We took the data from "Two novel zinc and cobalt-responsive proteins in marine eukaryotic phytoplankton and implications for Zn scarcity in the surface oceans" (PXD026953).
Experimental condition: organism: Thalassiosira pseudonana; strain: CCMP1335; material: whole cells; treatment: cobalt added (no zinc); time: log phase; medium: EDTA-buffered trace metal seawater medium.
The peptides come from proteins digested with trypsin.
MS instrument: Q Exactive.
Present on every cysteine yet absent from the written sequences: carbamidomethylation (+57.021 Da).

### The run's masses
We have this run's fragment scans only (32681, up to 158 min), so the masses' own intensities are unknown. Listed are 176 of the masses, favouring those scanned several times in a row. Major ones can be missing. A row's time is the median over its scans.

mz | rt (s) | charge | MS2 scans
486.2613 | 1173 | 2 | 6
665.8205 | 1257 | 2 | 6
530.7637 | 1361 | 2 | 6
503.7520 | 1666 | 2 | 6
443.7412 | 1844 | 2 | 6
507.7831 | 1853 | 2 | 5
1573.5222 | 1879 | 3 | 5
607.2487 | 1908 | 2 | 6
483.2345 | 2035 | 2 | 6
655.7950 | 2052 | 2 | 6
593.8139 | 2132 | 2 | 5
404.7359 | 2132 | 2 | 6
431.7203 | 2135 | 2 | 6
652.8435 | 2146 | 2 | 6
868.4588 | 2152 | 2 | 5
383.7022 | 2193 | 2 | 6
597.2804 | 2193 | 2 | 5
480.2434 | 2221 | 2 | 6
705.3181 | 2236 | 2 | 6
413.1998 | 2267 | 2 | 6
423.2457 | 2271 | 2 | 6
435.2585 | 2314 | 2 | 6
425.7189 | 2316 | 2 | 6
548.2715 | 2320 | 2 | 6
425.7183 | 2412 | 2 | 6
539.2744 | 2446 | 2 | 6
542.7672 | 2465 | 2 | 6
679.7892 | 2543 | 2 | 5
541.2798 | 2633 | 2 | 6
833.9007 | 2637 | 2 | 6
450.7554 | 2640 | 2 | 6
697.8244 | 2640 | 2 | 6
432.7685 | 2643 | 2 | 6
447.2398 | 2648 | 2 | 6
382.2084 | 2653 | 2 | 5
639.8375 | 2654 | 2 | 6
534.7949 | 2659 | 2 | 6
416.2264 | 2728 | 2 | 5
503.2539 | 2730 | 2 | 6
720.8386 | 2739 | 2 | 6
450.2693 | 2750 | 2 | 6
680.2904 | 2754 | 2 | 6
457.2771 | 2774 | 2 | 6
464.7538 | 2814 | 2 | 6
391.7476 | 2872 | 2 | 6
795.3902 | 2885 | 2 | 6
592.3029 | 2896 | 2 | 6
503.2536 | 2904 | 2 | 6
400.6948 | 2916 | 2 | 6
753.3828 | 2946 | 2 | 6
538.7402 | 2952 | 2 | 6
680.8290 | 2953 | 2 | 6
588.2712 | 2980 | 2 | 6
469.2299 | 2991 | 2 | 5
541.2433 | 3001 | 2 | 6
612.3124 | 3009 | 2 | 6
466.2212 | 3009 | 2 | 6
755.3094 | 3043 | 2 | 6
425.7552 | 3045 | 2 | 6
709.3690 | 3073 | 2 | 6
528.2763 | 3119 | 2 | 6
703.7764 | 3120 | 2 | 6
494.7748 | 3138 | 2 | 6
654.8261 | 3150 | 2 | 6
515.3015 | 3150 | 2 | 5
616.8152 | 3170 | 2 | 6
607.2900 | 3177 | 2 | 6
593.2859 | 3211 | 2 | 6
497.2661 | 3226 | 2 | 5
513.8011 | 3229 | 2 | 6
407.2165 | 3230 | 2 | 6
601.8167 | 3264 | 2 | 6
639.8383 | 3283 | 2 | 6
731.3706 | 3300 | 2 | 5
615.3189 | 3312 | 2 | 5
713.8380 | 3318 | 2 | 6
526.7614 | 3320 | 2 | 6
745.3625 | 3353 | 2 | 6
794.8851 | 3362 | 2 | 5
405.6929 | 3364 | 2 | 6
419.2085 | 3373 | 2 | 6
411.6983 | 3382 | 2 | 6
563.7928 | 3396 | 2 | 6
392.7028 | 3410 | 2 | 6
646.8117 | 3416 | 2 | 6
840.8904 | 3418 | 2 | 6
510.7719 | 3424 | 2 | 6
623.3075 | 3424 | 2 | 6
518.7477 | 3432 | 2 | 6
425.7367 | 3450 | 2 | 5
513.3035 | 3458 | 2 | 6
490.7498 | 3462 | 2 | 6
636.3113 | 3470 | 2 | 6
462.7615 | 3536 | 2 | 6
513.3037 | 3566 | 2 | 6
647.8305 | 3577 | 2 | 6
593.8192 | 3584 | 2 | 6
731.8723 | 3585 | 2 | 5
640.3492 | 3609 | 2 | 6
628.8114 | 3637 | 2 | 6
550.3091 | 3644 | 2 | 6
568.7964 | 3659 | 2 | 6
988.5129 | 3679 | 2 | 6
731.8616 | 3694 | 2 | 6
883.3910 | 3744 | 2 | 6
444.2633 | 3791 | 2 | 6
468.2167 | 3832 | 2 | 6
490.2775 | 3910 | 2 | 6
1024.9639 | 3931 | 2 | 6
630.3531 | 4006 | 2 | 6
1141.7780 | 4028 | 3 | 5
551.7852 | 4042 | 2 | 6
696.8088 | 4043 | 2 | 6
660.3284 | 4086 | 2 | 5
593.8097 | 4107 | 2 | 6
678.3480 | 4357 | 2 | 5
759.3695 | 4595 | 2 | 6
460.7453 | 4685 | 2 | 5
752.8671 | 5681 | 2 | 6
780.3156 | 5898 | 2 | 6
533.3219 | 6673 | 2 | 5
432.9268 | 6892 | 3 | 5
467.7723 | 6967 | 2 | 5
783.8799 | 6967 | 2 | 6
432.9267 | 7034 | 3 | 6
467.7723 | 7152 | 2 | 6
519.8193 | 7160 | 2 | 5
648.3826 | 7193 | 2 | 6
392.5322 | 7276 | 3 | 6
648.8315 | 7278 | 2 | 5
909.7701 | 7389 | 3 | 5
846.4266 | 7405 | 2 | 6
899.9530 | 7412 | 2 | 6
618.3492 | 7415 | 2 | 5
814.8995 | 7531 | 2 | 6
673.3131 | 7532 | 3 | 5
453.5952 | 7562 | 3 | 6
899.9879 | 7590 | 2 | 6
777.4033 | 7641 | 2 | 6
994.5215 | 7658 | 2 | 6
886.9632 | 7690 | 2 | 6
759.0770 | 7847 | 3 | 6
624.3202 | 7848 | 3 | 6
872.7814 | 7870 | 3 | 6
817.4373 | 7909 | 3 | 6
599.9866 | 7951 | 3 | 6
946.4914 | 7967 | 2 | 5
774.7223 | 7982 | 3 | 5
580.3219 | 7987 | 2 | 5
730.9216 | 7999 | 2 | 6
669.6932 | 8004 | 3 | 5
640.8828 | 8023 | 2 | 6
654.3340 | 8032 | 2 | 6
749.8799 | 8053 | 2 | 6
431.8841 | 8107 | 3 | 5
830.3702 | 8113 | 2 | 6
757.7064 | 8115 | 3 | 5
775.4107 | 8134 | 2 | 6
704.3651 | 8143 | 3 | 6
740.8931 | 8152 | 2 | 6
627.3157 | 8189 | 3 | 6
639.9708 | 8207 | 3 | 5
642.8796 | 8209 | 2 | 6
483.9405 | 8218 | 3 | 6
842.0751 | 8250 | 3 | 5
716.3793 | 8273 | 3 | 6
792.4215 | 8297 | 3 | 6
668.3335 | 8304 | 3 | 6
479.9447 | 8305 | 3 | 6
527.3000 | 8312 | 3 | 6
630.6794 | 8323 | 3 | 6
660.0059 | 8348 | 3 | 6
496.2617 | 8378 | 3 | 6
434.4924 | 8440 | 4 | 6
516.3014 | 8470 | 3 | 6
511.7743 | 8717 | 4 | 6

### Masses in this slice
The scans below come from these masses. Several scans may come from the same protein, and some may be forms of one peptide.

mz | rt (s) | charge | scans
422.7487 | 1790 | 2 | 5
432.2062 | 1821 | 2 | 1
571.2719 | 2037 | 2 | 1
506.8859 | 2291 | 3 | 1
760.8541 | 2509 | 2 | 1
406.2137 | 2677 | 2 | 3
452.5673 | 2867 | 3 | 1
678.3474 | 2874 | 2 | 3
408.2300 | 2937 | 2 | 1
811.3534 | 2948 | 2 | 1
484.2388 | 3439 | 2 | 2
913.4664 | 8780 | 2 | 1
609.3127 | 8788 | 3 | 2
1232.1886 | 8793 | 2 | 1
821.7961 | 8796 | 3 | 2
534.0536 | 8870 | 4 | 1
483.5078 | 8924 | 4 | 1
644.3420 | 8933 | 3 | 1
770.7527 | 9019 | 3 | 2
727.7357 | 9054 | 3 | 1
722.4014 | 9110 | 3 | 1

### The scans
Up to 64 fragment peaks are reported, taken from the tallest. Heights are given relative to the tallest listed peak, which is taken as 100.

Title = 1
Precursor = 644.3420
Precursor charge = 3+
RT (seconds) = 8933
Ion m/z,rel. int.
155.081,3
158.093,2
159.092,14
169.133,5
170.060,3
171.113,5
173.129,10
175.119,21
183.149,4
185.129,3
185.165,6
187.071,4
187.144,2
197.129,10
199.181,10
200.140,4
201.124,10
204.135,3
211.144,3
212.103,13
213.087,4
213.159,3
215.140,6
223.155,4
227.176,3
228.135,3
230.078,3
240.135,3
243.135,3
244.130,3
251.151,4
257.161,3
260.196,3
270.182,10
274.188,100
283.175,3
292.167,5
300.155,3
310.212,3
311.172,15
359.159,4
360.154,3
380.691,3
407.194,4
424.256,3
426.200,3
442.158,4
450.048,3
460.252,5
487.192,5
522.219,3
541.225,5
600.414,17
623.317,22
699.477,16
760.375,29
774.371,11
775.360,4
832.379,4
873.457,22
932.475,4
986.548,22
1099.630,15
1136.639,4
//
Peptide: YKDDPNVLLLHYADVR
Probability: 0.99
Source protein: Sulfotransferase domain-containing protein (THAPSDRAFT_261711, B8BX85, Thalassiosira pseudonana)
Assigned peaks: 158.093 is y1-NH3, 175.119 is y1, 185.165 is int. VL-CO, 187.071 is int. AD, 199.181 is int. LL-CO, 212.103 is int. PN, 213.087 is int. DP, 213.159 is int. VL, 223.155 is int. LH-CO, 227.176 is int. LL, 244.130 is int. KD, 251.151 is int. LH, 257.161 is y2-NH3, 274.188 is y2, 292.167 is b2, 311.172 is int. PNV, 359.159 is int. KDD, 380.691 is y6²⁺, 407.194 is b3, 424.256 is int. PNVL, 426.200 is int. DPNV, 442.158 is int. DDPN, 460.252 is y4, 487.192 is int. HYAD, 522.219 is b4, 623.317 is y5, 760.375 is y6, 832.379 is b7, 873.457 is y7, 986.548 is y8, 1099.630 is y9

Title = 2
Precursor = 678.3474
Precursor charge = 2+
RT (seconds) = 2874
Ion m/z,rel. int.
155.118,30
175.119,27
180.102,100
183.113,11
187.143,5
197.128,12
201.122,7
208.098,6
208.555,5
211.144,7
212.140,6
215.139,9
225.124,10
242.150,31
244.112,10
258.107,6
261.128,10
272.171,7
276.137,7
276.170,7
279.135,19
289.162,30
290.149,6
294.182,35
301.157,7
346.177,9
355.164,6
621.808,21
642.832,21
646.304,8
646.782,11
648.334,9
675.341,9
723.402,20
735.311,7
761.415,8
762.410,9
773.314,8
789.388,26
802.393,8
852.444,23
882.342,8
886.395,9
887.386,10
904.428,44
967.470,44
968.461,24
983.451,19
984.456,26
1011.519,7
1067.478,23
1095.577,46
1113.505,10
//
Peptide: IM[+15.9949]KDEGTSALFK
Probability: 0.99
Source protein: ADP/ATP translocase (ANT1, B8BR30, Thalassiosira pseudonana)
Assigned peaks: 197.128 is b2-CH4SO, 261.128 is b2, 276.170 is y2-H2O, 294.182 is y2, 621.808 is y11²⁺, 723.402 is y7, 852.444 is y8, 967.470 is y9, 1095.577 is y10

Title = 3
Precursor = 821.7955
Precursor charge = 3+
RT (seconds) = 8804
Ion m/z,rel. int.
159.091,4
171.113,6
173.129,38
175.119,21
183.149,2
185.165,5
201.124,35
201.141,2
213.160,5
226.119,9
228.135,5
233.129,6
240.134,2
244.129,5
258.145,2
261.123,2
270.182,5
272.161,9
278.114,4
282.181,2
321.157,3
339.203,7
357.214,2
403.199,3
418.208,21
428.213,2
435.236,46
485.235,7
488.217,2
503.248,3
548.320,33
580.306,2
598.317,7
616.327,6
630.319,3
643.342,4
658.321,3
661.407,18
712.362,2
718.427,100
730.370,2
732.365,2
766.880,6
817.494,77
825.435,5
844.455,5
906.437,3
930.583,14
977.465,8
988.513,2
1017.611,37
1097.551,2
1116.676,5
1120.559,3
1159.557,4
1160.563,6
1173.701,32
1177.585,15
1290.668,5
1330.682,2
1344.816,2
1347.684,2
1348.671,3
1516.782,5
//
Peptide: TVASSGIGGLYNGIGVSIVGIIPYR
Probability: 0.99
Source protein: ADP/ATP translocase (ANT1, B8BR30, Thalassiosira pseudonana)
Assigned peaks: 171.113 is int. VA, 173.129 is a2, 175.119 is y1, 185.165 is int. IV-CO, 201.124 is b2, 213.160 is int. IV, 226.119 is int. GVS-H2O, 228.135 is int. GIG, 233.129 is int. PY-CO, 240.134 is int. VAS-H2O, 244.129 is int. GVS, 258.145 is int. VAS, 261.123 is int. PY, 270.182 is int. IGV, 272.161 is b3, 278.114 is int. YN, 321.157 is y2-NH3, 357.214 is int. IGVS, 418.208 is y3-NH3, 428.213 is b5-H2O, 435.236 is y3, 485.235 is b6-H2O, 503.248 is b6, 548.320 is y4, 598.317 is b7-H2O, 616.327 is b7, 661.407 is y5, 712.362 is b9-H2O, 718.427 is y6, 730.370 is b9, 817.494 is y7, 930.583 is y8, 988.513 is b11-H2O, 1017.611 is y9, 1116.676 is y10, 1120.559 is b12, 1160.563 is b13-NH3, 1173.701 is y11, 1177.585 is b13, 1290.668 is b14, 1347.684 is b15, 1516.782 is b17-NH3

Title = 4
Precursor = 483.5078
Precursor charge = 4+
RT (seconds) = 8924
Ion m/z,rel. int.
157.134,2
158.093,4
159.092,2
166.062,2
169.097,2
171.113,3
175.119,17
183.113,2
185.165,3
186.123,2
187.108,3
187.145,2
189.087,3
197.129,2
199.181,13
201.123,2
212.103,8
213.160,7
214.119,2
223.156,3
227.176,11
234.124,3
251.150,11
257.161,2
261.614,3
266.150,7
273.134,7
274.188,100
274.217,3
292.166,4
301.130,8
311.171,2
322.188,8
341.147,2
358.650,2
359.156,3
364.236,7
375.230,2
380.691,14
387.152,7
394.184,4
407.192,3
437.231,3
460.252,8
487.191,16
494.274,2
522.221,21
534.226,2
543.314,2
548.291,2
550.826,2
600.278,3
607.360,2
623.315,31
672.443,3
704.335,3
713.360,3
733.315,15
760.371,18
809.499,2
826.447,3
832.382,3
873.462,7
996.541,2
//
Same neutral mass as scan 1, in a different charge state and at about the same time. The peaks in common include that scan's b7, y1, y2, y4, y5, y6, y6²⁺ and y7.
Peptide: YKDDPNVLLLHYADVR
Probability: 0.99
Source protein: Sulfotransferase domain-containing protein (THAPSDRAFT_261711, B8BX85, Thalassiosira pseudonana)
Assigned peaks: 158.093 is y1-NH3, 175.119 is y1, 185.165 is int. VL-CO, 186.123 is int. NV-CO, 199.181 is int. LL-CO, 212.103 is int. PN, 213.160 is int. VL, 214.119 is int. NV, 223.156 is int. LH-CO, 227.176 is int. LL, 251.150 is int. LH, 257.161 is y2-NH3, 261.614 is b4²⁺, 273.134 is int. HY-CO, 274.188 is y2, 292.166 is b2, 301.130 is int. HY, 311.171 is int. PNV, 358.650 is b6-NH3²⁺, 359.156 is int. KDD, 364.236 is int. LLH, 380.691 is y6²⁺, 407.192 is b3, 437.231 is y7²⁺, 460.252 is y4, 487.191 is int. HYAD, 522.221 is b4, 623.315 is y5, 733.315 is b6, 760.371 is y6, 832.382 is b7, 873.462 is y7

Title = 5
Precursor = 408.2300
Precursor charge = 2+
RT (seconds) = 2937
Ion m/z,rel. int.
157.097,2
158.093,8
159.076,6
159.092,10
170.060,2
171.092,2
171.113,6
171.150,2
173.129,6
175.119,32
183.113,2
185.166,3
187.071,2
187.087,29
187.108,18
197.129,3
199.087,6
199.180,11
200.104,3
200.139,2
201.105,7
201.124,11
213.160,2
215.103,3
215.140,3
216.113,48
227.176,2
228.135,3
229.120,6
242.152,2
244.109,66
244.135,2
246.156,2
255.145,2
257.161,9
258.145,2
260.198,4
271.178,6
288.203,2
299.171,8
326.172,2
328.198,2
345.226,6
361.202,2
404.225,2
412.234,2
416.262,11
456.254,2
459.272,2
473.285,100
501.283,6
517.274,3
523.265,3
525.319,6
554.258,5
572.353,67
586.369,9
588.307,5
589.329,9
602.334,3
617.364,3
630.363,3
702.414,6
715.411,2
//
Peptide: GWVGAAVR
Probability: 0.98
Source protein: Mitochondrial carrier protein (THAPSDRAFT_25808, B8CG34, Thalassiosira pseudonana)
Assigned peaks: 157.097 is int. VG, 158.093 is y1-NH3, 159.092 is imm. W, 171.113 is int. AV, 175.119 is y1, 200.104 is int. GAA, 216.113 is a2, 228.135 is int. VGA, 242.152 is int. AAV, 244.109 is b2, 257.161 is y2-NH3, 299.171 is int. VGAA, 328.198 is y3-NH3, 345.226 is y3, 416.262 is y4, 456.254 is y5-NH3, 473.285 is y5, 572.353 is y6

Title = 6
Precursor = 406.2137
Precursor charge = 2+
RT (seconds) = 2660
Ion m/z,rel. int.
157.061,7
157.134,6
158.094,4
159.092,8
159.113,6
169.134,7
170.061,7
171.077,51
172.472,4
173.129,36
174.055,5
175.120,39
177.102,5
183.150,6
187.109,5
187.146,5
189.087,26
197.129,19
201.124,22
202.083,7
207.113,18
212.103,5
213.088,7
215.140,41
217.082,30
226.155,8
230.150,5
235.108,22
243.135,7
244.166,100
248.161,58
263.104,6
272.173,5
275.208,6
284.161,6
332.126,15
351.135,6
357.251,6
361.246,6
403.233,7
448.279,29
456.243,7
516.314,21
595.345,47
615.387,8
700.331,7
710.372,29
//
Peptide: TDFSITK
Probability: 0.98
Source protein: phosphoenolpyruvate carboxylase (PEPC1, W8VKT0, Thalassiosira pseudonana)
Assigned peaks: 189.087 is a2, 217.082 is b2, 230.150 is y2-H2O, 248.161 is y2, 361.246 is y3, 448.279 is y4, 595.345 is y5, 710.372 is y6

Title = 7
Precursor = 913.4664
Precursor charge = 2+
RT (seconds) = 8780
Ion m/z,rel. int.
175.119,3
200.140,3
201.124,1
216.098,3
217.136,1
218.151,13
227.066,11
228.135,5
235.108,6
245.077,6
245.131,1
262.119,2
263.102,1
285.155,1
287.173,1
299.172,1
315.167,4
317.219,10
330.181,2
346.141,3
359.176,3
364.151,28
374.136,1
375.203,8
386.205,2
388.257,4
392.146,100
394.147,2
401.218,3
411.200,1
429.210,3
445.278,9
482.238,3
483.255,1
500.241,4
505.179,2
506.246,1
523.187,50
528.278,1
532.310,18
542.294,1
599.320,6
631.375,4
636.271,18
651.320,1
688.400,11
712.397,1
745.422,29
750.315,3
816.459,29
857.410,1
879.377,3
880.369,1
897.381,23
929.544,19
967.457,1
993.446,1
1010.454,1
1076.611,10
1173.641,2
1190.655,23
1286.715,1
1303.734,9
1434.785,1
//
Peptide: [+42.0106]-SDFMINFLAGGVSGAVAK
Probability: 0.99
Source protein: ADP/ATP translocase (ANT1, B8BR30, Thalassiosira pseudonana)
Assigned peaks: 200.140 is y2-H2O, 201.124 is y2-NH3, 216.098 is int. SGA, 217.136 is int. MI-CO, 218.151 is y2, 227.066 is b2-H2O, 228.135 is int. IN, 235.108 is int. DF-CO, 245.077 is b2, 245.131 is int. MI, 262.119 is int. NF, 263.102 is int. DF, 285.155 is int. AGGV, 299.172 is int. LAGG, 315.167 is int. VSGA, 317.219 is y3, 359.176 is int. MIN, 364.151 is a3, 374.136 is b3-H2O, 375.203 is int. INF, 388.257 is y4, 392.146 is b3, 394.147 is int. DFM, 445.278 is y5, 505.179 is b4-H2O, 506.246 is int. FMIN, 523.187 is b4, 532.310 is y6, 631.375 is y7, 636.271 is b5, 688.400 is y8, 745.422 is y9, 750.315 is b6, 816.459 is y10, 879.377 is b7-H2O, 897.381 is b7, 929.544 is y11, 993.446 is b8-NH3, 1076.611 is y12, 1190.655 is y13, 1286.715 is y14-NH3, 1303.734 is y14, 1434.785 is y15

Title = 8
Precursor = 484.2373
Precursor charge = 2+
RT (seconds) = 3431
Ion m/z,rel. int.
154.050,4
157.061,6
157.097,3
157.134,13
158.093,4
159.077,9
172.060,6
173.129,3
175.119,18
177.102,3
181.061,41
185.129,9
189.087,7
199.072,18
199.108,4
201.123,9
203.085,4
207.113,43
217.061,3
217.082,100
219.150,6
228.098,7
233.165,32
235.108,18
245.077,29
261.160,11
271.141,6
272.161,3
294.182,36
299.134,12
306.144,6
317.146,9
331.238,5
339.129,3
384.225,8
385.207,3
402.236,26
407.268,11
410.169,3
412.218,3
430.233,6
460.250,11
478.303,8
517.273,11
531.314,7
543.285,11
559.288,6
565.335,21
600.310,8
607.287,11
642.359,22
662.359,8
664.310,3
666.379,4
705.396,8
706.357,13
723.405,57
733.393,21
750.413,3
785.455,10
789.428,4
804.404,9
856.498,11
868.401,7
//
Peptide: DEGTSALFK
Probability: 0.90
Source protein: ADP/ATP translocase (ANT1, B8BR30, Thalassiosira pseudonana)
Assigned peaks: 217.082 is a2, 245.077 is b2, 272.161 is int. SAL, 294.182 is y2, 317.146 is int. GTSA, 407.268 is y3, 478.303 is y4, 565.335 is y5, 666.379 is y6, 705.396 is y7-H2O, 723.405 is y7

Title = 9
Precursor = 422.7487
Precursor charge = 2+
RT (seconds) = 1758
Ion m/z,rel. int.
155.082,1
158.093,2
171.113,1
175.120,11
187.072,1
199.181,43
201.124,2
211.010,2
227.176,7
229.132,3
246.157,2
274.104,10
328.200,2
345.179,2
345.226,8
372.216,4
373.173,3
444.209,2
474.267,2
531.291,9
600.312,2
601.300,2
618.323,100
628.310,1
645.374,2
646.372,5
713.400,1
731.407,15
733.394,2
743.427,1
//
Peptide: IISGEVAR
Probability: 0.99
Source protein: ADP/ATP translocase (ANT1, B8BR30, Thalassiosira pseudonana)
Assigned peaks: 158.093 is y1-NH3, 171.113 is int. VA, 175.120 is y1, 187.072 is int. GE, 199.181 is a2, 201.124 is int. IS, 227.176 is b2, 229.132 is y2-NH3, 246.157 is y2, 274.104 is int. SGE, 328.200 is y3-NH3, 345.226 is y3, 373.173 is int. SGEV, 474.267 is y4, 531.291 is y5, 600.312 is y6-H2O, 601.300 is y6-NH3, 618.323 is y6, 713.400 is y7-H2O, 731.407 is y7

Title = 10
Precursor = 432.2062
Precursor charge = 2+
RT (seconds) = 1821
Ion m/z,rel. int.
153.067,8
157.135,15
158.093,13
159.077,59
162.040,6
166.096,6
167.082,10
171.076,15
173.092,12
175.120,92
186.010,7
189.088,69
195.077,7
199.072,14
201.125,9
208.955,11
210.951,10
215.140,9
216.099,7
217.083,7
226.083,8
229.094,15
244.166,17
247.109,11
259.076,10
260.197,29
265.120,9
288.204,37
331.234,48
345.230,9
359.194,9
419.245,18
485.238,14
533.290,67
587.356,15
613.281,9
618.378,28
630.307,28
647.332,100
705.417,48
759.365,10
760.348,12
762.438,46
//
Peptide: DTNNMLR
Probability: 0.98
Source protein: ADP/ATP translocase (ANT1, B8BR30, Thalassiosira pseudonana)
Assigned peaks: 158.093 is y1-NH3, 175.120 is y1, 189.088 is a2, 199.072 is b2-H2O, 216.099 is int. TN, 217.083 is b2, 229.094 is int. NN, 288.204 is y2, 419.245 is y3, 533.290 is y4, 630.307 is y5-NH3, 647.332 is y5

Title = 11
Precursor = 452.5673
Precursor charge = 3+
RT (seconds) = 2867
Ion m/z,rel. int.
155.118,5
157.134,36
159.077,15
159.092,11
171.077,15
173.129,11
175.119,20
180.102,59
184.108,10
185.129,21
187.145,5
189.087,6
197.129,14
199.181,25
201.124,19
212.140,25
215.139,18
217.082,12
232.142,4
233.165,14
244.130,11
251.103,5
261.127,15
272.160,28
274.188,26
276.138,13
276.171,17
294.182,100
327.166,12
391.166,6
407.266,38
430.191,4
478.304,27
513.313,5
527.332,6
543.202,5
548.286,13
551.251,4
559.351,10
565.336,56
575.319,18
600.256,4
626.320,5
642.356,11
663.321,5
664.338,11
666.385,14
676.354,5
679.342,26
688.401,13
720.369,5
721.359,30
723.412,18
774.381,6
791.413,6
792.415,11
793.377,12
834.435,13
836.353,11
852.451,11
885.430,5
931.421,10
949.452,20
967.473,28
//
Same neutral mass as scan 2, in a different charge state and at about the same time. Recurring here: that scan's b2, y2, y7, y8 and y9.
Peptide: IM[+15.9949]KDEGTSALFK
Probability: 0.99
Source protein: ADP/ATP translocase (ANT1, B8BR30, Thalassiosira pseudonana)
Assigned peaks: 197.129 is b2-CH4SO, 261.127 is b2, 272.160 is int. SAL, 276.171 is y2-H2O, 294.182 is y2, 391.166 is int. M[+15.9949]KD, 407.266 is y3, 430.191 is int. KDEG, 478.304 is y4, 548.286 is y10²⁺, 565.336 is y5, 626.320 is b6-CH4SO, 666.385 is y6, 723.412 is y7, 834.435 is y8-H2O, 852.451 is y8, 885.430 is b9-CH4SO, 931.421 is b9-H2O, 967.473 is y9

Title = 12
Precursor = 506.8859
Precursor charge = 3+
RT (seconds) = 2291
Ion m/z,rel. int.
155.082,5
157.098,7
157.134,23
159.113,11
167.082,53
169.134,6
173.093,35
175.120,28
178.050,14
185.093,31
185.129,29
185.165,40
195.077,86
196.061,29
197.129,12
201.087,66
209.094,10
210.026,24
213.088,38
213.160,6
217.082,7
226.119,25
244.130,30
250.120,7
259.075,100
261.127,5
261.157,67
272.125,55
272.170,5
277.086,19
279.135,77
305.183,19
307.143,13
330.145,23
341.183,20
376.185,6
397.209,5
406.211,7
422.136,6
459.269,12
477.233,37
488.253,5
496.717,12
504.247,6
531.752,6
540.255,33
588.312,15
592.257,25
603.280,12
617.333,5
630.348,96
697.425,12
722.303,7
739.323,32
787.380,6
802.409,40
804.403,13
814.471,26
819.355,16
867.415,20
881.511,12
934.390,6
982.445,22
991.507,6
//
Peptide: EM[+15.9949]YPDKFDTDNK
Probability: 0.99
Source protein: Mitochondrial carrier protein (THAPSDRAFT_25808, B8CG34, Thalassiosira pseudonana)
Assigned peaks: 213.088 is b2-CH4SO, 244.130 is y2-NH3, 259.075 is b2-H2O, 261.157 is y2, 277.086 is b2, 341.183 is int. PDK, 376.185 is y3, 422.136 is b3-H2O, 477.233 is y4, 488.253 is int. PDKF, 504.247 is int. YPDK, 540.255 is y9²⁺, 592.257 is y5, 603.280 is int. PDKFD, 722.303 is y6-NH3, 739.323 is y6, 867.415 is y7, 982.445 is y8

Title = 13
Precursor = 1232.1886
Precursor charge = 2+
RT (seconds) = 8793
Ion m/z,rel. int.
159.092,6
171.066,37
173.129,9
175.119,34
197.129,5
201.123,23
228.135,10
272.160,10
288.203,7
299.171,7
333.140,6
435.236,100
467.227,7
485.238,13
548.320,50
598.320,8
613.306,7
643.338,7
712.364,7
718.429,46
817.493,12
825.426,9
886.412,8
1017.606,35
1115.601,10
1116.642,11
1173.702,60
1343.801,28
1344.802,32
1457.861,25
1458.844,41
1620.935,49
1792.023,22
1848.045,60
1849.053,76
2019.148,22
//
The same neutral mass as scan 3, in a different charge state and at about the same time. The peaks in common include that scan's b3, y1, y3, y4, y6, y7, y9 and y11.
Peptide: TVASSGIGGLYNGIGVSIVGIIPYR
Probability: 0.99
Source protein: ADP/ATP translocase (ANT1, B8BR30, Thalassiosira pseudonana)
Assigned peaks: 173.129 is a2, 175.119 is y1, 201.123 is b2, 228.135 is int. GIG, 272.160 is b3, 435.236 is y3, 485.238 is b6-H2O, 548.320 is y4, 598.320 is b7-H2O, 712.364 is b9-H2O, 718.429 is y6, 817.493 is y7, 1017.606 is y9, 1173.702 is y11, 1343.801 is y13, 1344.802 is y13+i, 1457.861 is y14, 1620.935 is y15, 1848.045 is y18, 1849.053 is y18+i

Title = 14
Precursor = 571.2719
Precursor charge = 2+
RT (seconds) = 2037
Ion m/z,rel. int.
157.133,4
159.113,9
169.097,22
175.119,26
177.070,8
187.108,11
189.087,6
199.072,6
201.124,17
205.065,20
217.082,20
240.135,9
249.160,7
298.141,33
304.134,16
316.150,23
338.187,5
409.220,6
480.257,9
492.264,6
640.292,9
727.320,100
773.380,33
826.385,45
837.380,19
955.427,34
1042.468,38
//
Peptide: VSEVSCAAYR
Probability: 0.99
Source protein: phosphoenolpyruvate carboxylase (PEPC1, W8VKT0, Thalassiosira pseudonana)
Assigned peaks: 159.113 is a2, 169.097 is b2-H2O, 175.119 is y1, 187.108 is b2, 189.087 is int. SE-CO, 199.072 is int. SE-H2O, 217.082 is int. SE, 298.141 is b3-H2O, 316.150 is b3, 338.187 is y2, 409.220 is y3, 480.257 is y4, 640.292 is y5, 727.320 is y6, 826.385 is y7, 955.427 is y8, 1042.468 is y9

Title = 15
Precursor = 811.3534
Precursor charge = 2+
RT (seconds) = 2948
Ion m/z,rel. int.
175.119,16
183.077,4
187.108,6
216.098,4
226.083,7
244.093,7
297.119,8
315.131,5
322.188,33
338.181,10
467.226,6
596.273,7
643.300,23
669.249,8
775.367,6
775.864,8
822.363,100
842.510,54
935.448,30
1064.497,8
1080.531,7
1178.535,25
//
Peptide: EANENELPEEEYR
Probability: 0.99
Source protein: Uncharacterized protein (THAPSDRAFT_25234, B8CE05, Thalassiosira pseudonana)
Assigned peaks: 175.119 is y1, 183.077 is b2-H2O, 216.098 is int. NE-CO, 226.083 is int. NE-H2O, 244.093 is int. NE, 297.119 is b3-H2O, 315.131 is b3, 338.181 is y2, 467.226 is y3, 596.273 is y4, 669.249 is b6-H2O, 822.363 is y6, 935.448 is y7, 1064.497 is y8, 1178.535 is y9

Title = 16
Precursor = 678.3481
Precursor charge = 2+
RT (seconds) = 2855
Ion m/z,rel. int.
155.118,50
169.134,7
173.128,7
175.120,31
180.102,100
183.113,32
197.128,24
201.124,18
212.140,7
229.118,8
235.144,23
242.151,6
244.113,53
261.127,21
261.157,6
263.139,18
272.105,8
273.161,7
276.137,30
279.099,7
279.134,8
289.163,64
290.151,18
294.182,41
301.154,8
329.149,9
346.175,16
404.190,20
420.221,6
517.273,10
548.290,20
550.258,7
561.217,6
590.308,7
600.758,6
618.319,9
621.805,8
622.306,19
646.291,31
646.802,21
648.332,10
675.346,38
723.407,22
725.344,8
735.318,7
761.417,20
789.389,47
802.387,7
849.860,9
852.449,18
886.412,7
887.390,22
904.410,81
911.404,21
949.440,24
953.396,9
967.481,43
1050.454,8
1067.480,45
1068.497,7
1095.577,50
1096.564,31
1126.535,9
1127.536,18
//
The same precursor as scan 2 and at about the same time. Shared peaks include that scan's b2, y2, y7, y8, y9, y10 and y11²⁺.
Peptide: IM[+15.9949]KDEGTSALFK
Probability: 0.99
Source protein: ADP/ATP translocase (ANT1, B8BR30, Thalassiosira pseudonana)
Assigned peaks: 197.128 is b2-CH4SO, 261.127 is b2, 294.182 is y2, 548.290 is y10²⁺, 621.805 is y11²⁺, 723.407 is y7, 852.449 is y8, 949.440 is b9, 967.481 is y9, 1095.577 is y10

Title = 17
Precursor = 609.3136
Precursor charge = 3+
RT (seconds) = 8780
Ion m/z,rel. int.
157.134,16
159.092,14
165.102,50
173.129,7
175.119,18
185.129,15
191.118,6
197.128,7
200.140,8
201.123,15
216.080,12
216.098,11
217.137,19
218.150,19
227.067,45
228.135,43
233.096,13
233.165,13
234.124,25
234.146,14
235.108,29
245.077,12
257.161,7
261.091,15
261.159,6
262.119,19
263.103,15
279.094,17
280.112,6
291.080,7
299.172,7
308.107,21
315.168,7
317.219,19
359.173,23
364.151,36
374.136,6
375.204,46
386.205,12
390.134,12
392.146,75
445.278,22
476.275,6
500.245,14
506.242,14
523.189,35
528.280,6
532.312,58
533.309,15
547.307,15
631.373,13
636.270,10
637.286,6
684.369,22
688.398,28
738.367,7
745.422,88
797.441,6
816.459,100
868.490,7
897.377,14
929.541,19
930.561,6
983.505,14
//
Same neutral mass as scan 7, in a different charge state and at about the same time. Recurring here: that scan's y3, y5, y6, y7, y8, y9, y10 and y11.
Peptide: [+42.0106]-SDFMINFLAGGVSGAVAK
Probability: 0.99
Source protein: ADP/ATP translocase (ANT1, B8BR30, Thalassiosira pseudonana)
Assigned peaks: 157.134 is int. LA-CO, 185.129 is int. LA, 200.140 is y2-H2O, 201.123 is y2-NH3, 216.098 is int. SGA, 218.150 is y2, 227.067 is b2-H2O, 228.135 is int. IN, 233.165 is int. FL-CO, 234.124 is int. NF-CO, 235.108 is int. DF-CO, 245.077 is b2, 261.159 is int. FL, 262.119 is int. NF, 263.103 is int. DF, 299.172 is int. LAGG, 315.168 is int. VSGA, 317.219 is y3, 359.173 is int. MIN, 364.151 is a3, 374.136 is b3-H2O, 375.204 is int. INF, 392.146 is b3, 445.278 is y5, 506.242 is int. FMIN, 523.189 is b4, 532.312 is y6, 631.373 is y7, 636.270 is b5, 688.398 is y8, 745.422 is y9, 816.459 is y10, 897.377 is b7, 929.541 is y11

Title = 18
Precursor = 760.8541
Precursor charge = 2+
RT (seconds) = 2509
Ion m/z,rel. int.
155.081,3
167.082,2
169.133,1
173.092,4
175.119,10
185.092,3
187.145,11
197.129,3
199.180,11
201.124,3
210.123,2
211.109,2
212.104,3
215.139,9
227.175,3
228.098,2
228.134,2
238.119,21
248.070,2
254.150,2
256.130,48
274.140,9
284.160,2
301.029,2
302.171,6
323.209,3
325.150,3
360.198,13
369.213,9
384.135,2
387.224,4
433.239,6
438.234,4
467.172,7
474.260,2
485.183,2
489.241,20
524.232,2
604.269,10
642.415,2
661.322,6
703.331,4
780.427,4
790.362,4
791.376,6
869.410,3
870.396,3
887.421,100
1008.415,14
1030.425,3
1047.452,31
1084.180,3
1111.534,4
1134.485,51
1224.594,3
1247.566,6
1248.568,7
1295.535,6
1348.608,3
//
Peptide: ATTLSCPSVDEGQR
Probability: 0.99
Source protein: Rieske domain-containing protein (THAPSDRAFT_2673, B8BV16, Thalassiosira pseudonana)
Assigned peaks: 155.081 is b2-H2O, 167.082 is int. PS-H2O, 173.092 is b2, 175.119 is y1, 185.092 is int. PS, 187.145 is int. TL-CO, 197.129 is int. TL-H2O, 201.124 is int. LS, 215.139 is int. TL, 248.070 is int. SC, 256.130 is b3-H2O, 274.140 is b3, 284.160 is int. PSV, 302.171 is int. TLS, 360.198 is y3, 369.213 is b4-H2O, 387.224 is b4, 474.260 is b5, 489.241 is y4, 524.232 is y9²⁺, 604.269 is y5, 703.331 is y6, 790.362 is y7, 869.410 is y8-H2O, 870.396 is y8-NH3, 887.421 is y8, 1030.425 is y9-NH3, 1047.452 is y9, 1134.485 is y10, 1247.566 is y11, 1248.568 is y11+i, 1348.608 is y12

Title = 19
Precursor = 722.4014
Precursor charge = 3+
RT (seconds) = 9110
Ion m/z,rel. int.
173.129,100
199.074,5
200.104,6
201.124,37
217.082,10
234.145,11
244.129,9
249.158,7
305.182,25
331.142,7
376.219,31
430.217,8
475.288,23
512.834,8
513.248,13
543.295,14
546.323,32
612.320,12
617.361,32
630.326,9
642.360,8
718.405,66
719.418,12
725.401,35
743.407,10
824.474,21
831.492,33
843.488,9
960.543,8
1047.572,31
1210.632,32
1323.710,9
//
Peptide: TVGAAMVLVLYSEITAAVAASK
Probability: 0.99
Source protein: ADP/ATP translocase (ANT1, B8BR30, Thalassiosira pseudonana)
Assigned peaks: 173.129 is a2, 200.104 is int. GAA, 201.124 is b2, 217.082 is int. SE, 234.145 is y2, 244.129 is int. TAA, 305.182 is y3, 331.142 is int. GAAM, 376.219 is y4, 475.288 is y5, 513.248 is b6-H2O, 546.323 is y6, 612.320 is b7-H2O, 617.361 is y7, 630.326 is b7, 718.405 is y8, 725.401 is b8-H2O, 743.407 is b8, 824.474 is b9-H2O, 831.492 is y9, 960.543 is y10, 1047.572 is y11, 1210.632 is y12, 1323.710 is y13

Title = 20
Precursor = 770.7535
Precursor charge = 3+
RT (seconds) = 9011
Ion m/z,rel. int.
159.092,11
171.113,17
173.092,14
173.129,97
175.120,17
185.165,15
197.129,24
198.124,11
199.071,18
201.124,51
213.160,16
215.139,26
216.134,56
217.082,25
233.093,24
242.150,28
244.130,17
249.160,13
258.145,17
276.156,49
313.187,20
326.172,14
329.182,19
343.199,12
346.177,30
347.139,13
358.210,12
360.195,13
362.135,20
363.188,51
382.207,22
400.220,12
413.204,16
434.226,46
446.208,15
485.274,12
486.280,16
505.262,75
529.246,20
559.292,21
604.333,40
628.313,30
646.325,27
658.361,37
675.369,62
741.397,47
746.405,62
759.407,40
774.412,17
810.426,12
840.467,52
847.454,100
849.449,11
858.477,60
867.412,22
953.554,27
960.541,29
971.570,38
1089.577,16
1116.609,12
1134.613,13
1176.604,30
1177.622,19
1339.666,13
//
Peptide: TVGAAM[+15.9949]VLVLYSEITAAVAASKE
Probability: 0.90
Source protein: ADP/ATP translocase (ANT1, B8BR30, Thalassiosira pseudonana)
Assigned peaks: 171.113 is int. AV, 173.092 is y3-H2O²⁺, 173.129 is a2, 185.165 is int. VL-CO, 197.129 is int. IT-H2O, 198.124 is int. SK-H2O, 199.071 is int. SE-H2O, 201.124 is b2, 213.160 is int. VL, 215.139 is int. IT, 216.134 is int. SK, 217.082 is int. SE, 242.150 is int. AAV, 244.130 is y5-H2O²⁺, 258.145 is b3, 276.156 is y2, 313.187 is int. AAVA, 329.182 is b4, 343.199 is int. TAAV, 347.139 is int. GAAM[+15.9949], 358.210 is int. AASK, 360.195 is int. M[+15.9949]VL, 363.188 is y3, 382.207 is b5-H2O, 400.220 is b5, 434.226 is y4, 505.262 is y5, 529.246 is b6-H2O, 604.333 is y6, 628.313 is b7-H2O, 646.325 is b7, 675.369 is y7, 741.397 is b8-H2O, 746.405 is y8, 759.407 is b8, 840.467 is b9-H2O, 847.454 is y9, 858.477 is b9, 953.554 is b10-H2O, 960.541 is y10, 1089.577 is y11, 1116.609 is b11-H2O, 1176.604 is y12, 1339.666 is y13

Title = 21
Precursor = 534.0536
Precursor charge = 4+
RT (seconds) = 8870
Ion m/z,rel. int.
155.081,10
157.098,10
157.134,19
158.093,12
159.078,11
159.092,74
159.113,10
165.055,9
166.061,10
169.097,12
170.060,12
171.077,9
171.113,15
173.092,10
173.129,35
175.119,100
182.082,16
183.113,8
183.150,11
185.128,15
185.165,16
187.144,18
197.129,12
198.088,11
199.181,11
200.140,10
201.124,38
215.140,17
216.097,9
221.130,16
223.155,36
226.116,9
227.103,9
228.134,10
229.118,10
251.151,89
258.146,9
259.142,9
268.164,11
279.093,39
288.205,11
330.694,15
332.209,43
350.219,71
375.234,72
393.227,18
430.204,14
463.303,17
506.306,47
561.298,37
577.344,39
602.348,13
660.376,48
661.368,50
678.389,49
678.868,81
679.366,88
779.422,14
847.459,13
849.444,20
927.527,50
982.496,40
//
Peptide: HLVINTVGTDRPGIVADVTR
Probability: 0.90
Source protein: ACT domain-containing protein (THAPSDRAFT_11331, B8LDQ5, Thalassiosira pseudonana)
Assigned peaks: 155.081 is int. PG, 157.098 is int. VG, 158.093 is y1-NH3, 159.078 is int. GT, 171.113 is int. GI, 173.129 is int. TV-CO, 175.119 is y1, 183.113 is int. TV-H2O, 198.088 is int. NT-H2O, 200.140 is int. IN-CO, 201.124 is int. TV, 216.097 is int. NT, 223.155 is a2, 228.134 is int. IN, 251.151 is b2, 258.146 is int. TVG, 259.142 is y2-NH3, 268.164 is int. PGI, 330.694 is y6²⁺, 332.209 is b3-H2O, 350.219 is b3, 375.234 is y3, 430.204 is int. GTDR, 463.303 is b4, 561.298 is y5, 577.344 is b5, 660.376 is y6, 661.368 is b6-NH3, 678.389 is b6, 678.868 is y13²⁺, 679.366 is y13²⁺+i, 927.527 is y9

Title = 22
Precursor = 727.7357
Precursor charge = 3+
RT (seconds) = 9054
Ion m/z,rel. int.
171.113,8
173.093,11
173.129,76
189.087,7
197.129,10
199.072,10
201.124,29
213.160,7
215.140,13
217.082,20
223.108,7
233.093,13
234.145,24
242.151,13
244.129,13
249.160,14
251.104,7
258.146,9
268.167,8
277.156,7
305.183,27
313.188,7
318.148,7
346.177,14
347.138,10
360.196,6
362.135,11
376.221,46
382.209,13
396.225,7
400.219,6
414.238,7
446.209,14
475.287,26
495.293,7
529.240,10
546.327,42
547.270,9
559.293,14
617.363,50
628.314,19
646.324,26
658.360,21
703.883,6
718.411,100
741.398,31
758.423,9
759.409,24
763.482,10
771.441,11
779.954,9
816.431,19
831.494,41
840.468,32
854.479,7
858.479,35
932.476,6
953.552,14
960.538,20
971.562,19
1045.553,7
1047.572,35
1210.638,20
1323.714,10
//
Compared with scan 19, the neutral mass is about 16.00 Da heavier. Shared peaks include that scan's y6, y7, y8, y9, y10, y11, y12 and y13. Moved by the same mass: that scan's b7 to 646.324, b8 to 759.409.
Peptide: TVGAAM[+15.9949]VLVLYSEITAAVAASK
Probability: 0.99
Source protein: ADP/ATP translocase (ANT1, B8BR30, Thalassiosira pseudonana)
Assigned peaks: 171.113 is int. AV, 173.093 is int. TA, 173.129 is a2, 189.087 is int. SE-CO, 197.129 is int. IT-H2O, 199.072 is int. SE-H2O, 201.124 is b2, 213.160 is int. VL, 215.140 is int. IT, 217.082 is int. SE, 223.108 is int. YS-CO, 233.093 is int. YS-H2O, 234.145 is y2, 242.151 is int. AAV, 244.129 is int. TAA, 249.160 is int. LY-CO, 251.104 is int. YS, 258.146 is b3, 277.156 is int. LY, 305.183 is y3, 313.188 is int. AAVA, 318.148 is int. AM[+15.9949]V, 347.138 is int. GAAM[+15.9949], 360.196 is int. M[+15.9949]VL, 376.221 is y4, 382.209 is b5-H2O, 400.219 is b5, 475.287 is y5, 529.240 is b6-H2O, 546.327 is y6, 617.363 is y7, 628.314 is b7-H2O, 646.324 is b7, 718.411 is y8, 741.398 is b8-H2O, 759.409 is b8, 831.494 is y9, 840.468 is b9-H2O, 858.479 is b9, 953.552 is b10-H2O, 960.538 is y10, 971.562 is b10, 1047.572 is y11, 1210.638 is y12, 1323.714 is y13

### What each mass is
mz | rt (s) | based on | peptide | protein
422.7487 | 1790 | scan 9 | IISGEVAR | ANT1
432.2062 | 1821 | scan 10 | DTNNMLR | ANT1
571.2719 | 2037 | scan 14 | VSEVSCAAYR | PEPC1
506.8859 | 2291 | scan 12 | EM[+15.9949]YPDKFDTDNK | Mitochondrial carrier protein (B8CG34)
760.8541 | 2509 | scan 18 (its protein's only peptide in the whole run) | ATTLSCPSVDEGQR | Rieske domain-containing protein (B8BV16) (rests on one peptide)
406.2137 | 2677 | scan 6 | TDFSITK | PEPC1
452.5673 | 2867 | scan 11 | IM[+15.9949]KDEGTSALFK | ANT1
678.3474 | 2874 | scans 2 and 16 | IM[+15.9949]KDEGTSALFK | ANT1
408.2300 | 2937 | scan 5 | GWVGAAVR | Mitochondrial carrier protein (B8CG34)
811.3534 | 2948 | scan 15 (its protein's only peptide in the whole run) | EANENELPEEEYR | Uncharacterized protein (B8CE05) (rests on one peptide)
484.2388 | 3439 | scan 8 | DEGTSALFK | ANT1
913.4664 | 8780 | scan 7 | [+42.0106]-SDFMINFLAGGVSGAVAK | ANT1
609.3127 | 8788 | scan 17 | [+42.0106]-SDFMINFLAGGVSGAVAK | ANT1
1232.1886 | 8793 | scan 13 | TVASSGIGGLYNGIGVSIVGIIPYR | ANT1
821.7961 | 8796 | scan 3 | TVASSGIGGLYNGIGVSIVGIIPYR | ANT1
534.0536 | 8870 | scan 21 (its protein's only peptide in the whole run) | HLVINTVGTDRPGIVADVTR | ACT domain-containing protein (B8LDQ5) (rests on one peptide)
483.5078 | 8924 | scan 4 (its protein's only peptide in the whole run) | YKDDPNVLLLHYADVR | Sulfotransferase domain-containing protein (B8BX85) (rests on one peptide)
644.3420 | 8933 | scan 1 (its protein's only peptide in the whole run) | YKDDPNVLLLHYADVR | Sulfotransferase domain-containing protein (B8BX85) (rests on one peptide)
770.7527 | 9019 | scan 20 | TVGAAM[+15.9949]VLVLYSEITAAVAASKE | ANT1
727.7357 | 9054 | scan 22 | TVGAAM[+15.9949]VLVLYSEITAAVAASK | ANT1
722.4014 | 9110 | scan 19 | TVGAAMVLVLYSEITAAVAASK | ANT1

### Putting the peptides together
- Scans 2, 3, 7, 8, 9, 10, 11, 13, 16, 17, 19, 20 and 22: 8 peptides of ADP/ATP translocase (ANT1, B8BR30, Thalassiosira pseudonana). These scans cover residues 2-19, 41-48, 159-183, 202-208, 260-271 and 280-302 of its 302 residues.
- Scans 5 and 12: 2 peptides of Mitochondrial carrier protein (THAPSDRAFT_25808, B8CG34, Thalassiosira pseudonana). These scans cover residues 138-145 and 166-177 of its 256 residues.
- Scans 6 and 14: 2 peptides of phosphoenolpyruvate carboxylase (PEPC1, W8VKT0, Thalassiosira pseudonana). These scans cover residues 694-703 and 807-813 of its 925 residues.